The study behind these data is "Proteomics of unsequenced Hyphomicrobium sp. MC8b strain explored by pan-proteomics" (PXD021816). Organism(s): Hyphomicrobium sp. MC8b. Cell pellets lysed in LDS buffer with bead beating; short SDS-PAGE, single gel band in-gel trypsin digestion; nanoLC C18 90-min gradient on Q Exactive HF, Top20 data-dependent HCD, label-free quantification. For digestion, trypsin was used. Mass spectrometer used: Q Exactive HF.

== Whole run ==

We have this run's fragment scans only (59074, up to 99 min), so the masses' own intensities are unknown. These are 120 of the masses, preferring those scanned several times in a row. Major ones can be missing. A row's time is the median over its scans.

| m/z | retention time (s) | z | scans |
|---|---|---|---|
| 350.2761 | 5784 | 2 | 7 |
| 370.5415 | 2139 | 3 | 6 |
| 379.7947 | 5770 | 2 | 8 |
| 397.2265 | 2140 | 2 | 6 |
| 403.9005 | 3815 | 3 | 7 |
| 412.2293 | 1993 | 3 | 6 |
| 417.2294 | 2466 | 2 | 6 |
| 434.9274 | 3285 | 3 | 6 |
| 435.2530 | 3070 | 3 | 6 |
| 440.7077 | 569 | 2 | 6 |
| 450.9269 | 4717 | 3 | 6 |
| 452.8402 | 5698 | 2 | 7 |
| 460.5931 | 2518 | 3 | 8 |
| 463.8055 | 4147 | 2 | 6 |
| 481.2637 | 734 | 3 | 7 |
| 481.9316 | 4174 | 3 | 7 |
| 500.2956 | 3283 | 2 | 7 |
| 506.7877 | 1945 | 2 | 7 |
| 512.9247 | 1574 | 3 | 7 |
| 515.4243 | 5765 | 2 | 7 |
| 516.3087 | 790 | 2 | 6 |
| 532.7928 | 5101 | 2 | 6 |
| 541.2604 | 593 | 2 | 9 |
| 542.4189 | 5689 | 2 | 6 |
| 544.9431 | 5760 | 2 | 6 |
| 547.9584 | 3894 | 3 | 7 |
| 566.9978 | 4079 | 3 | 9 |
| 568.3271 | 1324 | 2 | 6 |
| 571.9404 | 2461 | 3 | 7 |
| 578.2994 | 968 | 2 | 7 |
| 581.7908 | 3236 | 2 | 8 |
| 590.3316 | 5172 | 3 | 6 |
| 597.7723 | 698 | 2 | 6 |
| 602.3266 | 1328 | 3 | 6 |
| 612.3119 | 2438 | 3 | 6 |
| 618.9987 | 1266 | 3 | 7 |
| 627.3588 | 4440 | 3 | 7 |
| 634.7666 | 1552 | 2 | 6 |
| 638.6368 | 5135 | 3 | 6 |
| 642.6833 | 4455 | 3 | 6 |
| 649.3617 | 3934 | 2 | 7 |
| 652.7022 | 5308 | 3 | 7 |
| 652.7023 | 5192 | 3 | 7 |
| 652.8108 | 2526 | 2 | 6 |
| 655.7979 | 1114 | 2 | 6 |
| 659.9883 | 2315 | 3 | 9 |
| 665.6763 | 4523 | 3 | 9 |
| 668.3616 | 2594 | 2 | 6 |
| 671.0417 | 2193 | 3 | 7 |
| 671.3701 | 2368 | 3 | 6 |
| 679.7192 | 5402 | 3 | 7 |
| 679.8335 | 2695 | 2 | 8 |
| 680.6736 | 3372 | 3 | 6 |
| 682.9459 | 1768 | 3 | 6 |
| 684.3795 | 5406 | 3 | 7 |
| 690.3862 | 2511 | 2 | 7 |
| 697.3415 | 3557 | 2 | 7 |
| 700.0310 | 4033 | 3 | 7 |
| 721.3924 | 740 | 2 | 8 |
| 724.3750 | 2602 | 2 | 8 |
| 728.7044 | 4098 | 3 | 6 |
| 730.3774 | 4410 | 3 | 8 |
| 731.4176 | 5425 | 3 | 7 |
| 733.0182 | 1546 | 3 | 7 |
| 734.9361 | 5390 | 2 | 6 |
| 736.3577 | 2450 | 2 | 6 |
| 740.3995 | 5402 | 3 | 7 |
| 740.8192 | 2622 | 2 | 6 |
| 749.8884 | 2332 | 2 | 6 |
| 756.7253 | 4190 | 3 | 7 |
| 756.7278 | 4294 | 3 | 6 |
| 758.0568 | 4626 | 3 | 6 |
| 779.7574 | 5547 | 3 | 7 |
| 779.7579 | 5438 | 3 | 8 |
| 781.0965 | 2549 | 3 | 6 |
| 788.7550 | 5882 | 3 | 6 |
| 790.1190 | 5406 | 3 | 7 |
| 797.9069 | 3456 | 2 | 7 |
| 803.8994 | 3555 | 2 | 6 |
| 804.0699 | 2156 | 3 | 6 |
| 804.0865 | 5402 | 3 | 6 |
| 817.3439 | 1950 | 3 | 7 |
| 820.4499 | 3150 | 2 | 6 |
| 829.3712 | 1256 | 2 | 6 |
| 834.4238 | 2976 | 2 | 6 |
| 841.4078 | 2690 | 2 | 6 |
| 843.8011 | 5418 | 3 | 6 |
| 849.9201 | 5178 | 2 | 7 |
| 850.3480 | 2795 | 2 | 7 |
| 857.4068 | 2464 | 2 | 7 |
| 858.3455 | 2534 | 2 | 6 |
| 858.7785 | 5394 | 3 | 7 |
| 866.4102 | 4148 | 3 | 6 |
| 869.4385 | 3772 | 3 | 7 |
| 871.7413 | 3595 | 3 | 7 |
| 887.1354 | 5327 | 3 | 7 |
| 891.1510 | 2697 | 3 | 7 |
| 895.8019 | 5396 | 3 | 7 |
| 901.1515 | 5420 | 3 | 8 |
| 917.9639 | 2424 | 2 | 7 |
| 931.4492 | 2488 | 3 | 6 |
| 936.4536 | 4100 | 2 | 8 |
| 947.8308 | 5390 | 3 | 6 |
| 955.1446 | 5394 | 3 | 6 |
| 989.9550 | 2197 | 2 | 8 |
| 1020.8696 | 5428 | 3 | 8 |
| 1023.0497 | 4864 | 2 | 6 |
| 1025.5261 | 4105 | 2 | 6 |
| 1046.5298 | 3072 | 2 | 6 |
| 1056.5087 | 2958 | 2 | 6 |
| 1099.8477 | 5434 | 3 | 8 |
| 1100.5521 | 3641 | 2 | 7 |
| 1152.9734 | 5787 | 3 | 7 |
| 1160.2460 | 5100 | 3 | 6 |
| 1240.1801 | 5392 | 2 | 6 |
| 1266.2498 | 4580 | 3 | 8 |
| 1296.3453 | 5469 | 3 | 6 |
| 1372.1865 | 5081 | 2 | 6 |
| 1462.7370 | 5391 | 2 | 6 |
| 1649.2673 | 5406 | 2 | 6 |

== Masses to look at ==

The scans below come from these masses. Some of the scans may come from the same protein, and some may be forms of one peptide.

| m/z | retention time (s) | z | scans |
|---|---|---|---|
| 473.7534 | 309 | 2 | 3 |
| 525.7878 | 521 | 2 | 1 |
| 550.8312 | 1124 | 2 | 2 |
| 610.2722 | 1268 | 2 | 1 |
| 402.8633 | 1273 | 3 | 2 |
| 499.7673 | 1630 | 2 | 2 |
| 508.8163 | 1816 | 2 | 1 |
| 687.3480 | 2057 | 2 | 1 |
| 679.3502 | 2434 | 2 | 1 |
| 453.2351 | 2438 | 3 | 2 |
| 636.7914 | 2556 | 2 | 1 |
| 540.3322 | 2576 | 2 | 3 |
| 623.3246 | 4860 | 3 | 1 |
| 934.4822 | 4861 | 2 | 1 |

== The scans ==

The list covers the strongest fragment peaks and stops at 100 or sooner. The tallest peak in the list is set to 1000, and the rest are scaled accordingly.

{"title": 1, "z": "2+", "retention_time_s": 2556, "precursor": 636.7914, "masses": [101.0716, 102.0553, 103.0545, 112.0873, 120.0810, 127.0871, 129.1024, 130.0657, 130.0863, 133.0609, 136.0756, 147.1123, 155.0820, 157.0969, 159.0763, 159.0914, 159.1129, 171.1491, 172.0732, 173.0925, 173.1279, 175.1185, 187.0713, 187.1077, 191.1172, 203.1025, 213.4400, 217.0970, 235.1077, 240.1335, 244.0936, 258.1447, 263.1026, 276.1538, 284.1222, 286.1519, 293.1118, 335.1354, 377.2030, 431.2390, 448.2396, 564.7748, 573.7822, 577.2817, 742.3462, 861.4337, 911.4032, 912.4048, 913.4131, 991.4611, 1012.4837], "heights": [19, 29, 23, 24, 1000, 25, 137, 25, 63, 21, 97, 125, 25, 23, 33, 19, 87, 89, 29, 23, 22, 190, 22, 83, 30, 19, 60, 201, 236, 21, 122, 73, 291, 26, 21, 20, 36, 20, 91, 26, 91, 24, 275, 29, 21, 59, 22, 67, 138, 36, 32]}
Peak assignments: 102.06 = immonium E, 120.08 = immonium F, 129.10 = y1-H2O, 130.09 = y1-NH3, 136.08 = immonium Y, 147.11 = y1, 155.08 = int AT-H2O, 157.10 = int VG, 172.07 = int GN, 173.09 = int AT, 235.11 = a2, 258.14 = y2-H2O, 263.10 = b2, 276.15 = y2, 293.11 = int YE, 335.14 = int GNY, 377.20 = y3, 448.24 = y4, 577.28 = y5, 911.40 = y8
Putative peptide: FDVGNYEATEK
Est. probability: 0.98

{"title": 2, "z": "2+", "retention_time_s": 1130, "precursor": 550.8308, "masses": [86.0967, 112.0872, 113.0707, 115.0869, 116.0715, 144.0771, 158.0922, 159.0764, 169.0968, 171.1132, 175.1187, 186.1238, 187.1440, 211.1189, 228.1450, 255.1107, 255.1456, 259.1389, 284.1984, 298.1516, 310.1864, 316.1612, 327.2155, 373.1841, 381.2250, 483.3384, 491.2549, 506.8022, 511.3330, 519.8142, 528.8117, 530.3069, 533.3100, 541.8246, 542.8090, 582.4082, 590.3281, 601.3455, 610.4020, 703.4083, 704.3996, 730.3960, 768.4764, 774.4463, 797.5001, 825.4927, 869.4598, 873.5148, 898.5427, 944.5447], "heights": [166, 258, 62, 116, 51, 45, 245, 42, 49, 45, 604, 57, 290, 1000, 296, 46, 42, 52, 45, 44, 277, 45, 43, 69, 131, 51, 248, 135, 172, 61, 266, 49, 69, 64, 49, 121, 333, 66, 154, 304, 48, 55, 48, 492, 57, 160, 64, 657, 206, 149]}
Peak assignments: 86.10 = immonium L/I, 112.09 = immonium R-NH3, 158.09 = y1-NH3, 159.08 = int TG, 171.11 = int VA, 175.12 = y1, 211.12 = b2-NH3, 228.15 = b2, 259.14 = y2-NH3, 284.20 = int VAL, 310.19 = b3-NH3, 316.16 = y3-NH3, 327.22 = b3, 373.18 = y4-NH3, 381.23 = b4-NH3, 483.34 = a5, 491.25 = y5, 506.80 = y10-NH3 2+, 511.33 = b5, 541.82 = parent-H2O 2+, 582.41 = a6, 590.33 = y6, 610.40 = b6, 703.41 = y7, 768.48 = b8, 774.45 = y8, 797.50 = a9, 825.49 = b9, 873.51 = y9
Putative peptide: ARVALVTGGTR
Est. probability: 0.99

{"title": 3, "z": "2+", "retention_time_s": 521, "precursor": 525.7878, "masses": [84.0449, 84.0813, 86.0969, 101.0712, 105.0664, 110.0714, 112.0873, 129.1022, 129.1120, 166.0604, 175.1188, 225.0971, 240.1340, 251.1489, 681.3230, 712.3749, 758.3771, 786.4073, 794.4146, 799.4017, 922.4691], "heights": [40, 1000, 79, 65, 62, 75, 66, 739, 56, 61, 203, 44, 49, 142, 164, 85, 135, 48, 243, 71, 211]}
Peak assignments: 84.04 = immonium Q-NH3, 84.08 = immonium K-NH3, 86.10 = immonium L/I, 101.07 = immonium Q, 112.09 = immonium R-NH3, 129.11 = immonium R, 175.12 = y1, 240.13 = b2-NH3, 681.32 = y5, 758.38 = b6-NH3, 794.41 = y6, 922.47 = y7
Putative peptide: KQINQYTR
Est. probability: 0.95

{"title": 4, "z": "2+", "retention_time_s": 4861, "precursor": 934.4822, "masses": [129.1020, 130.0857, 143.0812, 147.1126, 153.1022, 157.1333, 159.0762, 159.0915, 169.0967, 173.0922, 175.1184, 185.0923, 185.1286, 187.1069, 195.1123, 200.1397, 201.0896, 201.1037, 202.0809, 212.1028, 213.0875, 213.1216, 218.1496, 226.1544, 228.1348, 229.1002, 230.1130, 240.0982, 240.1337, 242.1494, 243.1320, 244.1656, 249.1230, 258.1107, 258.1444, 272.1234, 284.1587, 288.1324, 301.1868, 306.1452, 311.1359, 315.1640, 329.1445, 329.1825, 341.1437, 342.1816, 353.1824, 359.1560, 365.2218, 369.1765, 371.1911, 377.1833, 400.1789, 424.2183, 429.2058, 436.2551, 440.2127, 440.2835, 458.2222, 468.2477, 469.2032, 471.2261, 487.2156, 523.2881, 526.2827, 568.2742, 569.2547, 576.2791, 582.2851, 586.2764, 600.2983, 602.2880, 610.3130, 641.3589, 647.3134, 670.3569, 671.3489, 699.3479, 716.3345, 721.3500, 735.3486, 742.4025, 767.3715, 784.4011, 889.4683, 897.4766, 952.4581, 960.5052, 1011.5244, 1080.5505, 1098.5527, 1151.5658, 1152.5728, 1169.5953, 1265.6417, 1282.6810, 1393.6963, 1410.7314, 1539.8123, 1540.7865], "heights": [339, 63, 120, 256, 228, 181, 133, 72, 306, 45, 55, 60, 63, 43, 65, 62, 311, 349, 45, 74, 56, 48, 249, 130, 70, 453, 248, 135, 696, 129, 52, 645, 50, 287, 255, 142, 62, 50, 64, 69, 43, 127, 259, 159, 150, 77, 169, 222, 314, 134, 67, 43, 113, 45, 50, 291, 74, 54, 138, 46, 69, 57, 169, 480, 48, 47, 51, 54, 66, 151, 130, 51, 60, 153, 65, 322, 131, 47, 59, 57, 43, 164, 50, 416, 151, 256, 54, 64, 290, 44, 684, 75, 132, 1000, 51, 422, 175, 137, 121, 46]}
Peak assignments: 129.10 = y1-H2O, 130.09 = y1-NH3, 143.08 = int AA, 147.11 = y1, 157.13 = int LA-CO, 159.08 = int SA, 169.10 = b2-H2O, 185.13 = int LA, 187.11 = b2, 200.14 = y2-H2O, 202.08 = int SN, 212.10 = int SAA-H2O, 218.15 = y2, 228.13 = int NL, 230.11 = int SAA, 240.13 = b3-H2O, 242.15 = int QL, 258.14 = b3, 272.12 = int AAE, 288.13 = int FSA-H2O, 301.19 = a4, 306.15 = int FSA, 311.14 = int AEQ-H2O, 315.16 = int SNL, 329.14 = int AEQ, 329.18 = b4, 353.18 = int EQL-H2O, 359.16 = int SAAE, 365.22 = y3, 371.19 = int EQL, 377.18 = int SAFA, 400.18 = int AAEQ, 429.21 = int SNLN, 436.26 = y4, 440.21 = b5-H2O, 458.22 = b5, 523.29 = y5, 568.27 = b6-H2O, 569.25 = b6-NH3, 586.28 = b6, 670.36 = y6, 767.37 = y7-NH3, 784.40 = y7, 897.48 = y8, 1011.52 = y9, 1080.55 = y10-H2O, 1098.55 = y10, 1151.57 = y11-H2O, 1152.57 = y11-NH3, 1169.60 = y11, 1265.64 = y12-NH3, 1282.68 = y12, 1393.70 = y13-NH3, 1410.73 = y13
Putative peptide: VSAAEQLASNLNFSAFAK
Est. probability: 0.99

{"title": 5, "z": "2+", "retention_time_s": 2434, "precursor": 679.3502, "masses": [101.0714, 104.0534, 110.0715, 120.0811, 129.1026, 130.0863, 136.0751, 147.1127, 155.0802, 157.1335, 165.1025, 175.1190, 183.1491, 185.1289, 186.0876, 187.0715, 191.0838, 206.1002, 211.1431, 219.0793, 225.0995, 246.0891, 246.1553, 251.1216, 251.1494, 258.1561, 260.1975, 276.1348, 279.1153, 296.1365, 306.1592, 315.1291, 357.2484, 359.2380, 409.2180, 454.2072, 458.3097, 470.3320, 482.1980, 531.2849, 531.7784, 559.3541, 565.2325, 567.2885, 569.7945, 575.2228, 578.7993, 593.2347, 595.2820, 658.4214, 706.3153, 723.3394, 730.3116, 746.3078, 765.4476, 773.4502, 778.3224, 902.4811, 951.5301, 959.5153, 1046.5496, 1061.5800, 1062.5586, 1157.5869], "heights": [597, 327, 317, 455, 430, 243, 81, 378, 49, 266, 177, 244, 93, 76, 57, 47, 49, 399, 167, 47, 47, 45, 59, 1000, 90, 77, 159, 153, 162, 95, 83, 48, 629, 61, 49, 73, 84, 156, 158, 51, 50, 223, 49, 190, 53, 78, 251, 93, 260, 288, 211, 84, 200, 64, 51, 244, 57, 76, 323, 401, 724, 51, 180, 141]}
Peak assignments: 101.07 = immonium Q, 104.05 = immonium M, 110.07 = immonium H, 120.08 = immonium F, 129.10 = y1-H2O, 130.09 = y1-NH3, 147.11 = y1, 251.12 = a2, 260.20 = y2, 279.12 = b2, 296.14 = int ASH, 315.13 = int QGE, 357.25 = y3, 409.22 = int ASHL, 470.33 = y4, 531.28 = y10-H2O 2+, 531.78 = y10-NH3 2+, 575.22 = b5-H2O, 593.23 = b5, 765.45 = y7, 951.53 = y9, 1061.58 = y10-H2O, 1062.56 = y10-NH3
Putative peptide: MFQGEASHLPLK
Est. probability: 0.99

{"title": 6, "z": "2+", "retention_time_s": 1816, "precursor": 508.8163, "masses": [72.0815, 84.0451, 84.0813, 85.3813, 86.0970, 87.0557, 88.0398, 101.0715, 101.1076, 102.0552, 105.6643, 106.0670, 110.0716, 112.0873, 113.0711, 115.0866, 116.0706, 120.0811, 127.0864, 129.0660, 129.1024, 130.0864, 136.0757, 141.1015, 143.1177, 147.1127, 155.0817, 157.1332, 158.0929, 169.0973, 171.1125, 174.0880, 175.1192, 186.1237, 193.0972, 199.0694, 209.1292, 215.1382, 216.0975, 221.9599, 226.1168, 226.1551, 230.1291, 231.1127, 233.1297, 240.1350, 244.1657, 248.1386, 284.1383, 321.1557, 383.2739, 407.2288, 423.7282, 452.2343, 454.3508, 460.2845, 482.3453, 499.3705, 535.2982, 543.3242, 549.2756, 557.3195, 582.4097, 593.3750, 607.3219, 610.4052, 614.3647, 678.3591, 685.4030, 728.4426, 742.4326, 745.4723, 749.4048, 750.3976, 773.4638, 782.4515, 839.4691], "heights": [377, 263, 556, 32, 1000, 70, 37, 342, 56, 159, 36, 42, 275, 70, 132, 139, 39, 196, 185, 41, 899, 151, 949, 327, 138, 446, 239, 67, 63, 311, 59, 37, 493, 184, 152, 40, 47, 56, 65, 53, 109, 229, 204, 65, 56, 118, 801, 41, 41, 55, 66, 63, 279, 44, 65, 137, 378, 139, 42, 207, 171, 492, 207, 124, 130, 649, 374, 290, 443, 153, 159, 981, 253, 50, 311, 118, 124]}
Peak assignments: 72.08 = immonium V, 84.05 = immonium Q-NH3, 84.08 = immonium K-NH3, 86.10 = immonium L/I, 101.07 = immonium Q, 101.11 = immonium K, 112.09 = immonium R-NH3, 129.10 = y1-H2O, 130.09 = y1-NH3, 136.08 = immonium Y, 147.11 = y1, 226.16 = y2-H2O, 244.17 = y2, 383.27 = b3, 407.23 = y3, 454.35 = a4, 482.35 = b4, 582.41 = a5, 593.38 = b5-NH3, 610.41 = b5, 745.47 = a6, 773.46 = b6
Putative peptide: RLLVQYPK
Est. probability: 0.95

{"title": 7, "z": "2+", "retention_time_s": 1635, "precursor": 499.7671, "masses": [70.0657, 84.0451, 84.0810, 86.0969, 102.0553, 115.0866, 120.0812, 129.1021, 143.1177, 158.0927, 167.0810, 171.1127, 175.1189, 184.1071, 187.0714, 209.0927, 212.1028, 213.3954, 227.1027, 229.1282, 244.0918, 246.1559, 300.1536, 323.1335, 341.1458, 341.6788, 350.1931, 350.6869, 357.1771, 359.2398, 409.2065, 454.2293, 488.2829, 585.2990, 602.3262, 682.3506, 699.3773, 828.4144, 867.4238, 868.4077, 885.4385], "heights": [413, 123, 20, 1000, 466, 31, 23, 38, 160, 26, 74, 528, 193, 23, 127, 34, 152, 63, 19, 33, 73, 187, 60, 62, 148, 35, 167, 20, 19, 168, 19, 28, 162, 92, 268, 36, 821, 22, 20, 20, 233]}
Peak assignments: 70.07 = immonium P, 84.05 = immonium E-H2O, 86.10 = immonium L/I, 102.06 = immonium E, 143.12 = a2, 158.09 = y1-NH3, 171.11 = b2, 175.12 = y1, 184.11 = int PN-CO, 187.07 = int GE, 209.09 = int EP-H2O, 212.10 = int PN, 227.10 = int EP, 229.13 = y2-NH3, 244.09 = int NE, 246.16 = y2, 300.15 = b3, 323.13 = int EPN-H2O, 341.15 = int EPN, 341.68 = y6-NH3 2+, 350.19 = y6 2+, 357.18 = int NEI, 359.24 = y3, 454.23 = int PNEI, 488.28 = y4, 585.30 = y5-NH3, 602.33 = y5, 682.35 = y6-NH3, 699.38 = y6, 828.41 = y7, 867.42 = y8-H2O, 868.41 = y8-NH3, 885.44 = y8
Putative peptide: LGEPNEIAR
Est. probability: 0.99

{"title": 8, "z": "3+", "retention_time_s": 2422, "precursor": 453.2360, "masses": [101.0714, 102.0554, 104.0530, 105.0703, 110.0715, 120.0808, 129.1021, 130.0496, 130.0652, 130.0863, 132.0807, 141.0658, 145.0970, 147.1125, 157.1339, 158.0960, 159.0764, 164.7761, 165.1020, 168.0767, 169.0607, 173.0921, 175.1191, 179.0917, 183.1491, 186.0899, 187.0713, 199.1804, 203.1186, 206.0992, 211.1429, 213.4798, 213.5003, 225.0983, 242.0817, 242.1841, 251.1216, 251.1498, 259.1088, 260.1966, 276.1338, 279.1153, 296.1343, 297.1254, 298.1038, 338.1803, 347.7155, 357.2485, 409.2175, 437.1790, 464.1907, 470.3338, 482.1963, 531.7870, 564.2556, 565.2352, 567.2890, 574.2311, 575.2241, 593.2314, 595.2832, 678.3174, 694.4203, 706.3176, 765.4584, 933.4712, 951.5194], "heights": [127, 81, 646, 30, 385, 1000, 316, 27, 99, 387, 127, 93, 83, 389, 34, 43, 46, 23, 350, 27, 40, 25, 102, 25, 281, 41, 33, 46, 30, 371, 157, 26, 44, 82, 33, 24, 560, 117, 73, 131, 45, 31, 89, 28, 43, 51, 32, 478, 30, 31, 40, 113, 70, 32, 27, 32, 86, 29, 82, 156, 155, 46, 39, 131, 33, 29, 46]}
Same neutral mass as scan 5, at another charge and at about the same time. The peaks in common include scan 5's b2, b5, y1, y2, y3, y4, y7 and y9.
Peak assignments: 101.07 = immonium Q, 102.06 = immonium E, 104.05 = immonium M, 110.07 = immonium H, 120.08 = immonium F, 129.10 = y1-H2O, 130.09 = y1-NH3, 141.07 = int AS-H2O, 147.11 = y1, 159.08 = int AS, 169.06 = int GE-H2O, 183.15 = int LP-CO, 187.07 = int GE, 211.14 = int LP, 225.10 = int SH, 242.18 = y2-H2O, 251.12 = a2, 251.15 = int HL, 260.20 = y2, 276.13 = int FQ, 279.12 = b2, 296.13 = int ASH, 338.18 = int SHL, 347.72 = y6 2+, 357.25 = y3, 409.22 = int ASHL, 464.19 = b4, 470.33 = y4, 531.79 = y10-NH3 2+, 575.22 = b5-H2O, 593.23 = b5, 694.42 = y6, 765.46 = y7, 951.52 = y9
Putative peptide: MFQGEASHLPLK
Est. probability: 0.99

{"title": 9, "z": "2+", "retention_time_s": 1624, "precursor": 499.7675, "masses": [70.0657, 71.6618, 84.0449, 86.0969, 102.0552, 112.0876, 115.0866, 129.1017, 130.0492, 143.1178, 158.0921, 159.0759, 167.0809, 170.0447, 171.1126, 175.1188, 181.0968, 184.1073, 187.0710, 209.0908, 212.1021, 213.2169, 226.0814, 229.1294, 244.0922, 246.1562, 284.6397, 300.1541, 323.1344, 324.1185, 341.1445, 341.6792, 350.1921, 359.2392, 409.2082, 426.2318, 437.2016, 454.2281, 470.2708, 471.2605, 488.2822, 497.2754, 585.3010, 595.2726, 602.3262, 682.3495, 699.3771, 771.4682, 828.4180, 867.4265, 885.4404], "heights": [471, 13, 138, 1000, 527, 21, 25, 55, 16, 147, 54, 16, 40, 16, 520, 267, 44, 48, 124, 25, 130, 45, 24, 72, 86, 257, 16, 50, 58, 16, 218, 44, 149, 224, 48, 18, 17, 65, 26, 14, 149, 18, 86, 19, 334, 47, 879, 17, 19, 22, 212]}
Same precursor as scan 7 and at about the same time. Shared peaks include that scan's y2, y3, y4, y5, y6, y6 2+, y7 and y8.
Peak assignments: 70.07 = immonium P, 84.04 = immonium E-H2O, 86.10 = immonium L/I, 102.06 = immonium E, 112.09 = immonium R-NH3, 143.12 = a2, 158.09 = y1-NH3, 159.08 = int GE-CO, 171.11 = b2, 175.12 = y1, 184.11 = int PN-CO, 187.07 = int GE, 212.10 = int PN, 226.08 = int NE-H2O, 229.13 = y2-NH3, 244.09 = int NE, 246.16 = y2, 300.15 = b3, 323.13 = int EPN-H2O, 341.14 = int EPN, 341.68 = y6-NH3 2+, 350.19 = y6 2+, 359.24 = y3, 454.23 = int PNEI, 470.27 = y4-H2O, 471.26 = y4-NH3, 488.28 = y4, 585.30 = y5-NH3, 602.33 = y5, 682.35 = y6-NH3, 699.38 = y6, 828.42 = y7, 867.43 = y8-H2O, 885.44 = y8
Putative peptide: LGEPNEIAR
Est. probability: 0.99

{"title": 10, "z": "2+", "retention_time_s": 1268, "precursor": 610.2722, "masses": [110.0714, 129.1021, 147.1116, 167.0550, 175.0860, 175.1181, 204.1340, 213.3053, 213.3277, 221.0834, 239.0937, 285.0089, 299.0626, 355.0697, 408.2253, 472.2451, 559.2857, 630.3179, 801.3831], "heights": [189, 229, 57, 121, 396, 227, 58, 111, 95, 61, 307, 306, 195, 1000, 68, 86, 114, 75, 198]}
Peak assignments: no ion series assigned
Putative peptide: unassigned

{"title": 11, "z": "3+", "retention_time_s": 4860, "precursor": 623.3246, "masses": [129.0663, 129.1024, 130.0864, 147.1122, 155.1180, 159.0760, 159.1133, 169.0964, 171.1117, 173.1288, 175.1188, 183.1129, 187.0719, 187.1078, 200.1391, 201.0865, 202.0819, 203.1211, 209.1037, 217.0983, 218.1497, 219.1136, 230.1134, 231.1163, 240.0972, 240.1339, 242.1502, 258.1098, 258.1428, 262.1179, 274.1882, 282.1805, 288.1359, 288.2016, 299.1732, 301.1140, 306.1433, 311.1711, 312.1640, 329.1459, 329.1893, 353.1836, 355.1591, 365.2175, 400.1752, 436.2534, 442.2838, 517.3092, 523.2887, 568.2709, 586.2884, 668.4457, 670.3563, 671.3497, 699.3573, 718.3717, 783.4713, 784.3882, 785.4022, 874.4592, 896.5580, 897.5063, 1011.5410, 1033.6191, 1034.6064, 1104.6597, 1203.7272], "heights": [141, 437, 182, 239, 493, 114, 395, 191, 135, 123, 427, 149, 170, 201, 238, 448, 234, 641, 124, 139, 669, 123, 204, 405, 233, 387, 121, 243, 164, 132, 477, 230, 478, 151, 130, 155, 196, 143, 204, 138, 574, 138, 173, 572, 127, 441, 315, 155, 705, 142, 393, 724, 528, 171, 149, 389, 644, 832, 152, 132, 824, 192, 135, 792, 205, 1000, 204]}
Same neutral mass as scan 4, at another charge and at about the same time. Shared peaks include that scan's y1, y2, y3, y4, y5, y6, y7 and y9.
Peak assignments: 129.10 = y1-H2O, 130.09 = y1-NH3, 147.11 = y1, 159.11 = a2, 169.10 = b2-H2O, 183.11 = y3 2+, 187.11 = b2, 200.14 = y2-H2O, 218.15 = y2, 230.11 = int SAA, 240.13 = b3-H2O, 258.14 = b3, 288.14 = int FSA-H2O, 306.14 = int FSA, 311.17 = b4-H2O, 329.15 = int AEQ, 365.22 = y3, 436.25 = y4, 523.29 = y5, 568.27 = b6-H2O, 586.29 = b6, 670.36 = y6, 699.36 = b7, 784.39 = y7, 1011.54 = y9
Putative peptide: VSAAEQLASNLNFSAFAK
Est. probability: 0.99

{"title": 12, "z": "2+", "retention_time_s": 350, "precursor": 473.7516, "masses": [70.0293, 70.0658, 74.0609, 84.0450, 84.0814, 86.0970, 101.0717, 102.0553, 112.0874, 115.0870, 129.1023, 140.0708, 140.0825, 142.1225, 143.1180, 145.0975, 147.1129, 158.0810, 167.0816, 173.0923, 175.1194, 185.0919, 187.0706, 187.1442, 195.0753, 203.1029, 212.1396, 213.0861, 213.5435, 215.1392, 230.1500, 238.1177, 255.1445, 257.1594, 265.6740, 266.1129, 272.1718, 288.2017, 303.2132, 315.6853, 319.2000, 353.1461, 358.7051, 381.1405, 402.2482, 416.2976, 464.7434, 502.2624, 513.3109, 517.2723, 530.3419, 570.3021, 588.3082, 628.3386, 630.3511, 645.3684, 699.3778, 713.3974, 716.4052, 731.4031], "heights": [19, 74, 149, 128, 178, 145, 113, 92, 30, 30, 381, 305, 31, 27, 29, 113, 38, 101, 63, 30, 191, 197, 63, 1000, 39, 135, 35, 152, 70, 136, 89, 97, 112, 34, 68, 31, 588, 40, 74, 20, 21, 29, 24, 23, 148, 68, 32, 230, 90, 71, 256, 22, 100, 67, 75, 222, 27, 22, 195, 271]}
Peak assignments: 74.06 = immonium T, 84.05 = immonium E-H2O, 84.08 = immonium K-NH3, 86.10 = immonium L/I, 102.06 = a1, 112.09 = immonium R-NH3, 129.10 = y1-H2O, 147.11 = y1, 203.10 = a2, 213.09 = b2-H2O, 257.16 = y4-NH3 2+, 265.67 = y4 2+, 303.21 = y2, 358.71 = y6 2+, 416.30 = y3, 464.74 = parent-H2O 2+, 513.31 = y4-NH3, 530.34 = y4, 628.34 = y5-NH3, 645.37 = y5, 699.38 = y6-NH3, 716.41 = y6
Putative peptide: ETADNLRK
Est. probability: 0.95

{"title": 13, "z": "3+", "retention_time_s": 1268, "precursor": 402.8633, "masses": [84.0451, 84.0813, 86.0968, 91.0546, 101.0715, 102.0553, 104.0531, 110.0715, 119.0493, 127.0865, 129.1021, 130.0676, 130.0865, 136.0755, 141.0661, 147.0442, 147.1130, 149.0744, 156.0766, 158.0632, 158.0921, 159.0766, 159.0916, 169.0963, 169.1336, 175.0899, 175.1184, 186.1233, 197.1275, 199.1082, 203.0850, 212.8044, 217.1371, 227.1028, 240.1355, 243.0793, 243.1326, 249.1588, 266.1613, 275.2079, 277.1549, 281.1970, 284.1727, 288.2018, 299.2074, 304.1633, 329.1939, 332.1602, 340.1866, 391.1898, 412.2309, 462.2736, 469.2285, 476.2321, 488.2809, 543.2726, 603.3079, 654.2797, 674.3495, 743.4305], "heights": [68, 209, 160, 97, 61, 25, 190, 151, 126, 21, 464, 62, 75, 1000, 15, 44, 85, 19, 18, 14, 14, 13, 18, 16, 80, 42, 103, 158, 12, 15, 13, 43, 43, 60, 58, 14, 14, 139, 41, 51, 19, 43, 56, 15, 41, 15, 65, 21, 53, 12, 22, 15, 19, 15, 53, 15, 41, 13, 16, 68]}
Peak assignments: no ion series assigned
Putative peptide: unknown

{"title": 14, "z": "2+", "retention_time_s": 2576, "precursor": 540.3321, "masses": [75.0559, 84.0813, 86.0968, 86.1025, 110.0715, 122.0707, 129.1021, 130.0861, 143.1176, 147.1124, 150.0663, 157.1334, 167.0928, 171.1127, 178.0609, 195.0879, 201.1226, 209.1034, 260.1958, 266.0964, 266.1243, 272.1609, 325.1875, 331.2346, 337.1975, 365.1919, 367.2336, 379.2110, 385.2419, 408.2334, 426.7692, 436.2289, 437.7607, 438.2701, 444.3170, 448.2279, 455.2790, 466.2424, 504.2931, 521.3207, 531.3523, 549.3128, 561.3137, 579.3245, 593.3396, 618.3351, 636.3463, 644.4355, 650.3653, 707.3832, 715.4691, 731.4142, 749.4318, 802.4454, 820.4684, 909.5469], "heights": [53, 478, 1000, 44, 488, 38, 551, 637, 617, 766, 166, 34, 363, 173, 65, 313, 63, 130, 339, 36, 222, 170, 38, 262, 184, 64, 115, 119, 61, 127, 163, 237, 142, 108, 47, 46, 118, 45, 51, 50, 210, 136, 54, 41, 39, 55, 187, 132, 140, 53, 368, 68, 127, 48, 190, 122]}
Peak assignments: 84.08 = immonium K-NH3, 86.10 = immonium L/I, 110.07 = immonium H, 129.10 = y1-H2O, 130.09 = y1-NH3, 143.12 = a2, 147.11 = y1, 167.09 = int GH-CO, 171.11 = b2, 195.09 = int GH, 201.12 = int IS, 209.10 = int HA, 260.20 = y2, 266.12 = int GHA, 272.16 = int AIS, 331.23 = y3, 337.20 = a4, 365.19 = b4, 379.21 = int IGHA, 385.24 = int AISI, 408.23 = a5, 426.77 = y8 2+, 436.23 = b5, 444.32 = y4, 455.28 = y9 2+, 521.32 = a6, 531.35 = y5, 549.31 = b6, 618.34 = b7-H2O, 636.35 = b7, 644.44 = y6, 715.47 = y7, 731.41 = b8-H2O, 749.43 = b8, 802.45 = b9-H2O, 820.47 = b9, 909.55 = y9
Putative peptide: GIGHAISIALK
Est. probability: 0.99

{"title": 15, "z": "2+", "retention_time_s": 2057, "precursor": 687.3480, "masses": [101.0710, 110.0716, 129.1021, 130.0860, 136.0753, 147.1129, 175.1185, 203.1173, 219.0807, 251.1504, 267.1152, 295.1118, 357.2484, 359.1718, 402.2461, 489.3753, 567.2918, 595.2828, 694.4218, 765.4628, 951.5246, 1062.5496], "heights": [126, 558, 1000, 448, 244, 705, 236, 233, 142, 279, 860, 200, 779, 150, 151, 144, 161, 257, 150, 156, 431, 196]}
Relative to scan 8, this peptide measures about 16.00 Da heavier. Recurring here: that scan's y1, y3, y6, y7 and y9. Moved by the same mass: that scan's b2 to 295.11.
Peak assignments: 101.07 = immonium Q, 110.07 = immonium H, 129.10 = y1-H2O, 130.09 = y1-NH3, 147.11 = y1, 251.15 = int HL, 267.12 = a2, 295.11 = b2, 357.25 = y3, 359.17 = b3-CH4SO, 694.42 = y6, 765.46 = y7, 951.52 = y9, 1062.55 = y10-NH3
Putative peptide: M[Oxidation]FQGEASHLPLK
Est. probability: 0.99

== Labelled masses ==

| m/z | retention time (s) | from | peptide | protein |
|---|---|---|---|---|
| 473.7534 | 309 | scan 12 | ETADNLRK | secY |
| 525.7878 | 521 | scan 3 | KQINQYTR | secY |
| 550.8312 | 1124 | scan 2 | ARVALVTGGTR | 3-oxoacyl-[acyl-carrier-protein] reductase /acetoacetyl-CoA reductase (A0A1I7NQ42) |
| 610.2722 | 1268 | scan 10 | not assigned | - |
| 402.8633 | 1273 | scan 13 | not assigned | - |
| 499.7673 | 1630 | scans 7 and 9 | LGEPNEIAR | a variant or close relative of 3-oxoacyl-[acyl-carrier-protein] reductase /acetoacetyl-CoA reductase (A0A1I7NQ42) |
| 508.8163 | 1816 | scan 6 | RLLVQYPK | secY |
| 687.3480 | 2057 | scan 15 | M[Oxidation]FQGEASHLPLK | secY |
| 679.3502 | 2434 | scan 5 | MFQGEASHLPLK | secY |
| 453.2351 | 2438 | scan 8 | MFQGEASHLPLK | secY |
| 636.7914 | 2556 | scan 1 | FDVGNYEATEK | a variant or close relative of 3-oxoacyl-[acyl-carrier-protein] reductase /acetoacetyl-CoA reductase (A0A1I7NQ42) |
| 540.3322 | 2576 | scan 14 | GIGHAISIALK | 3-oxoacyl-[acyl-carrier-protein] reductase /acetoacetyl-CoA reductase (A0A1I7NQ42) |
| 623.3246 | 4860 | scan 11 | VSAAEQLASNLNFSAFAK | secY |
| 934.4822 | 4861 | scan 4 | VSAAEQLASNLNFSAFAK | secY |

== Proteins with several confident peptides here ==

- Scans 1, 2, 7, 9 and 14: 4 peptides of 3-oxoacyl-[acyl-carrier-protein] reductase /acetoacetyl-CoA reductase (SAMN04488557_2761, A0A1I7NQ42, Hyphomicrobium facile) or of its close relatives.
- Scans 3, 4, 5, 6, 8, 11, 12 and 15: 5 peptides of Protein translocase subunit SecY (secY, N0B3U4, Hyphomicrobium denitrificans). These scans cover residues 2-19, 118-125, 248-255, 262-273 and 345-352 of its 447 residues.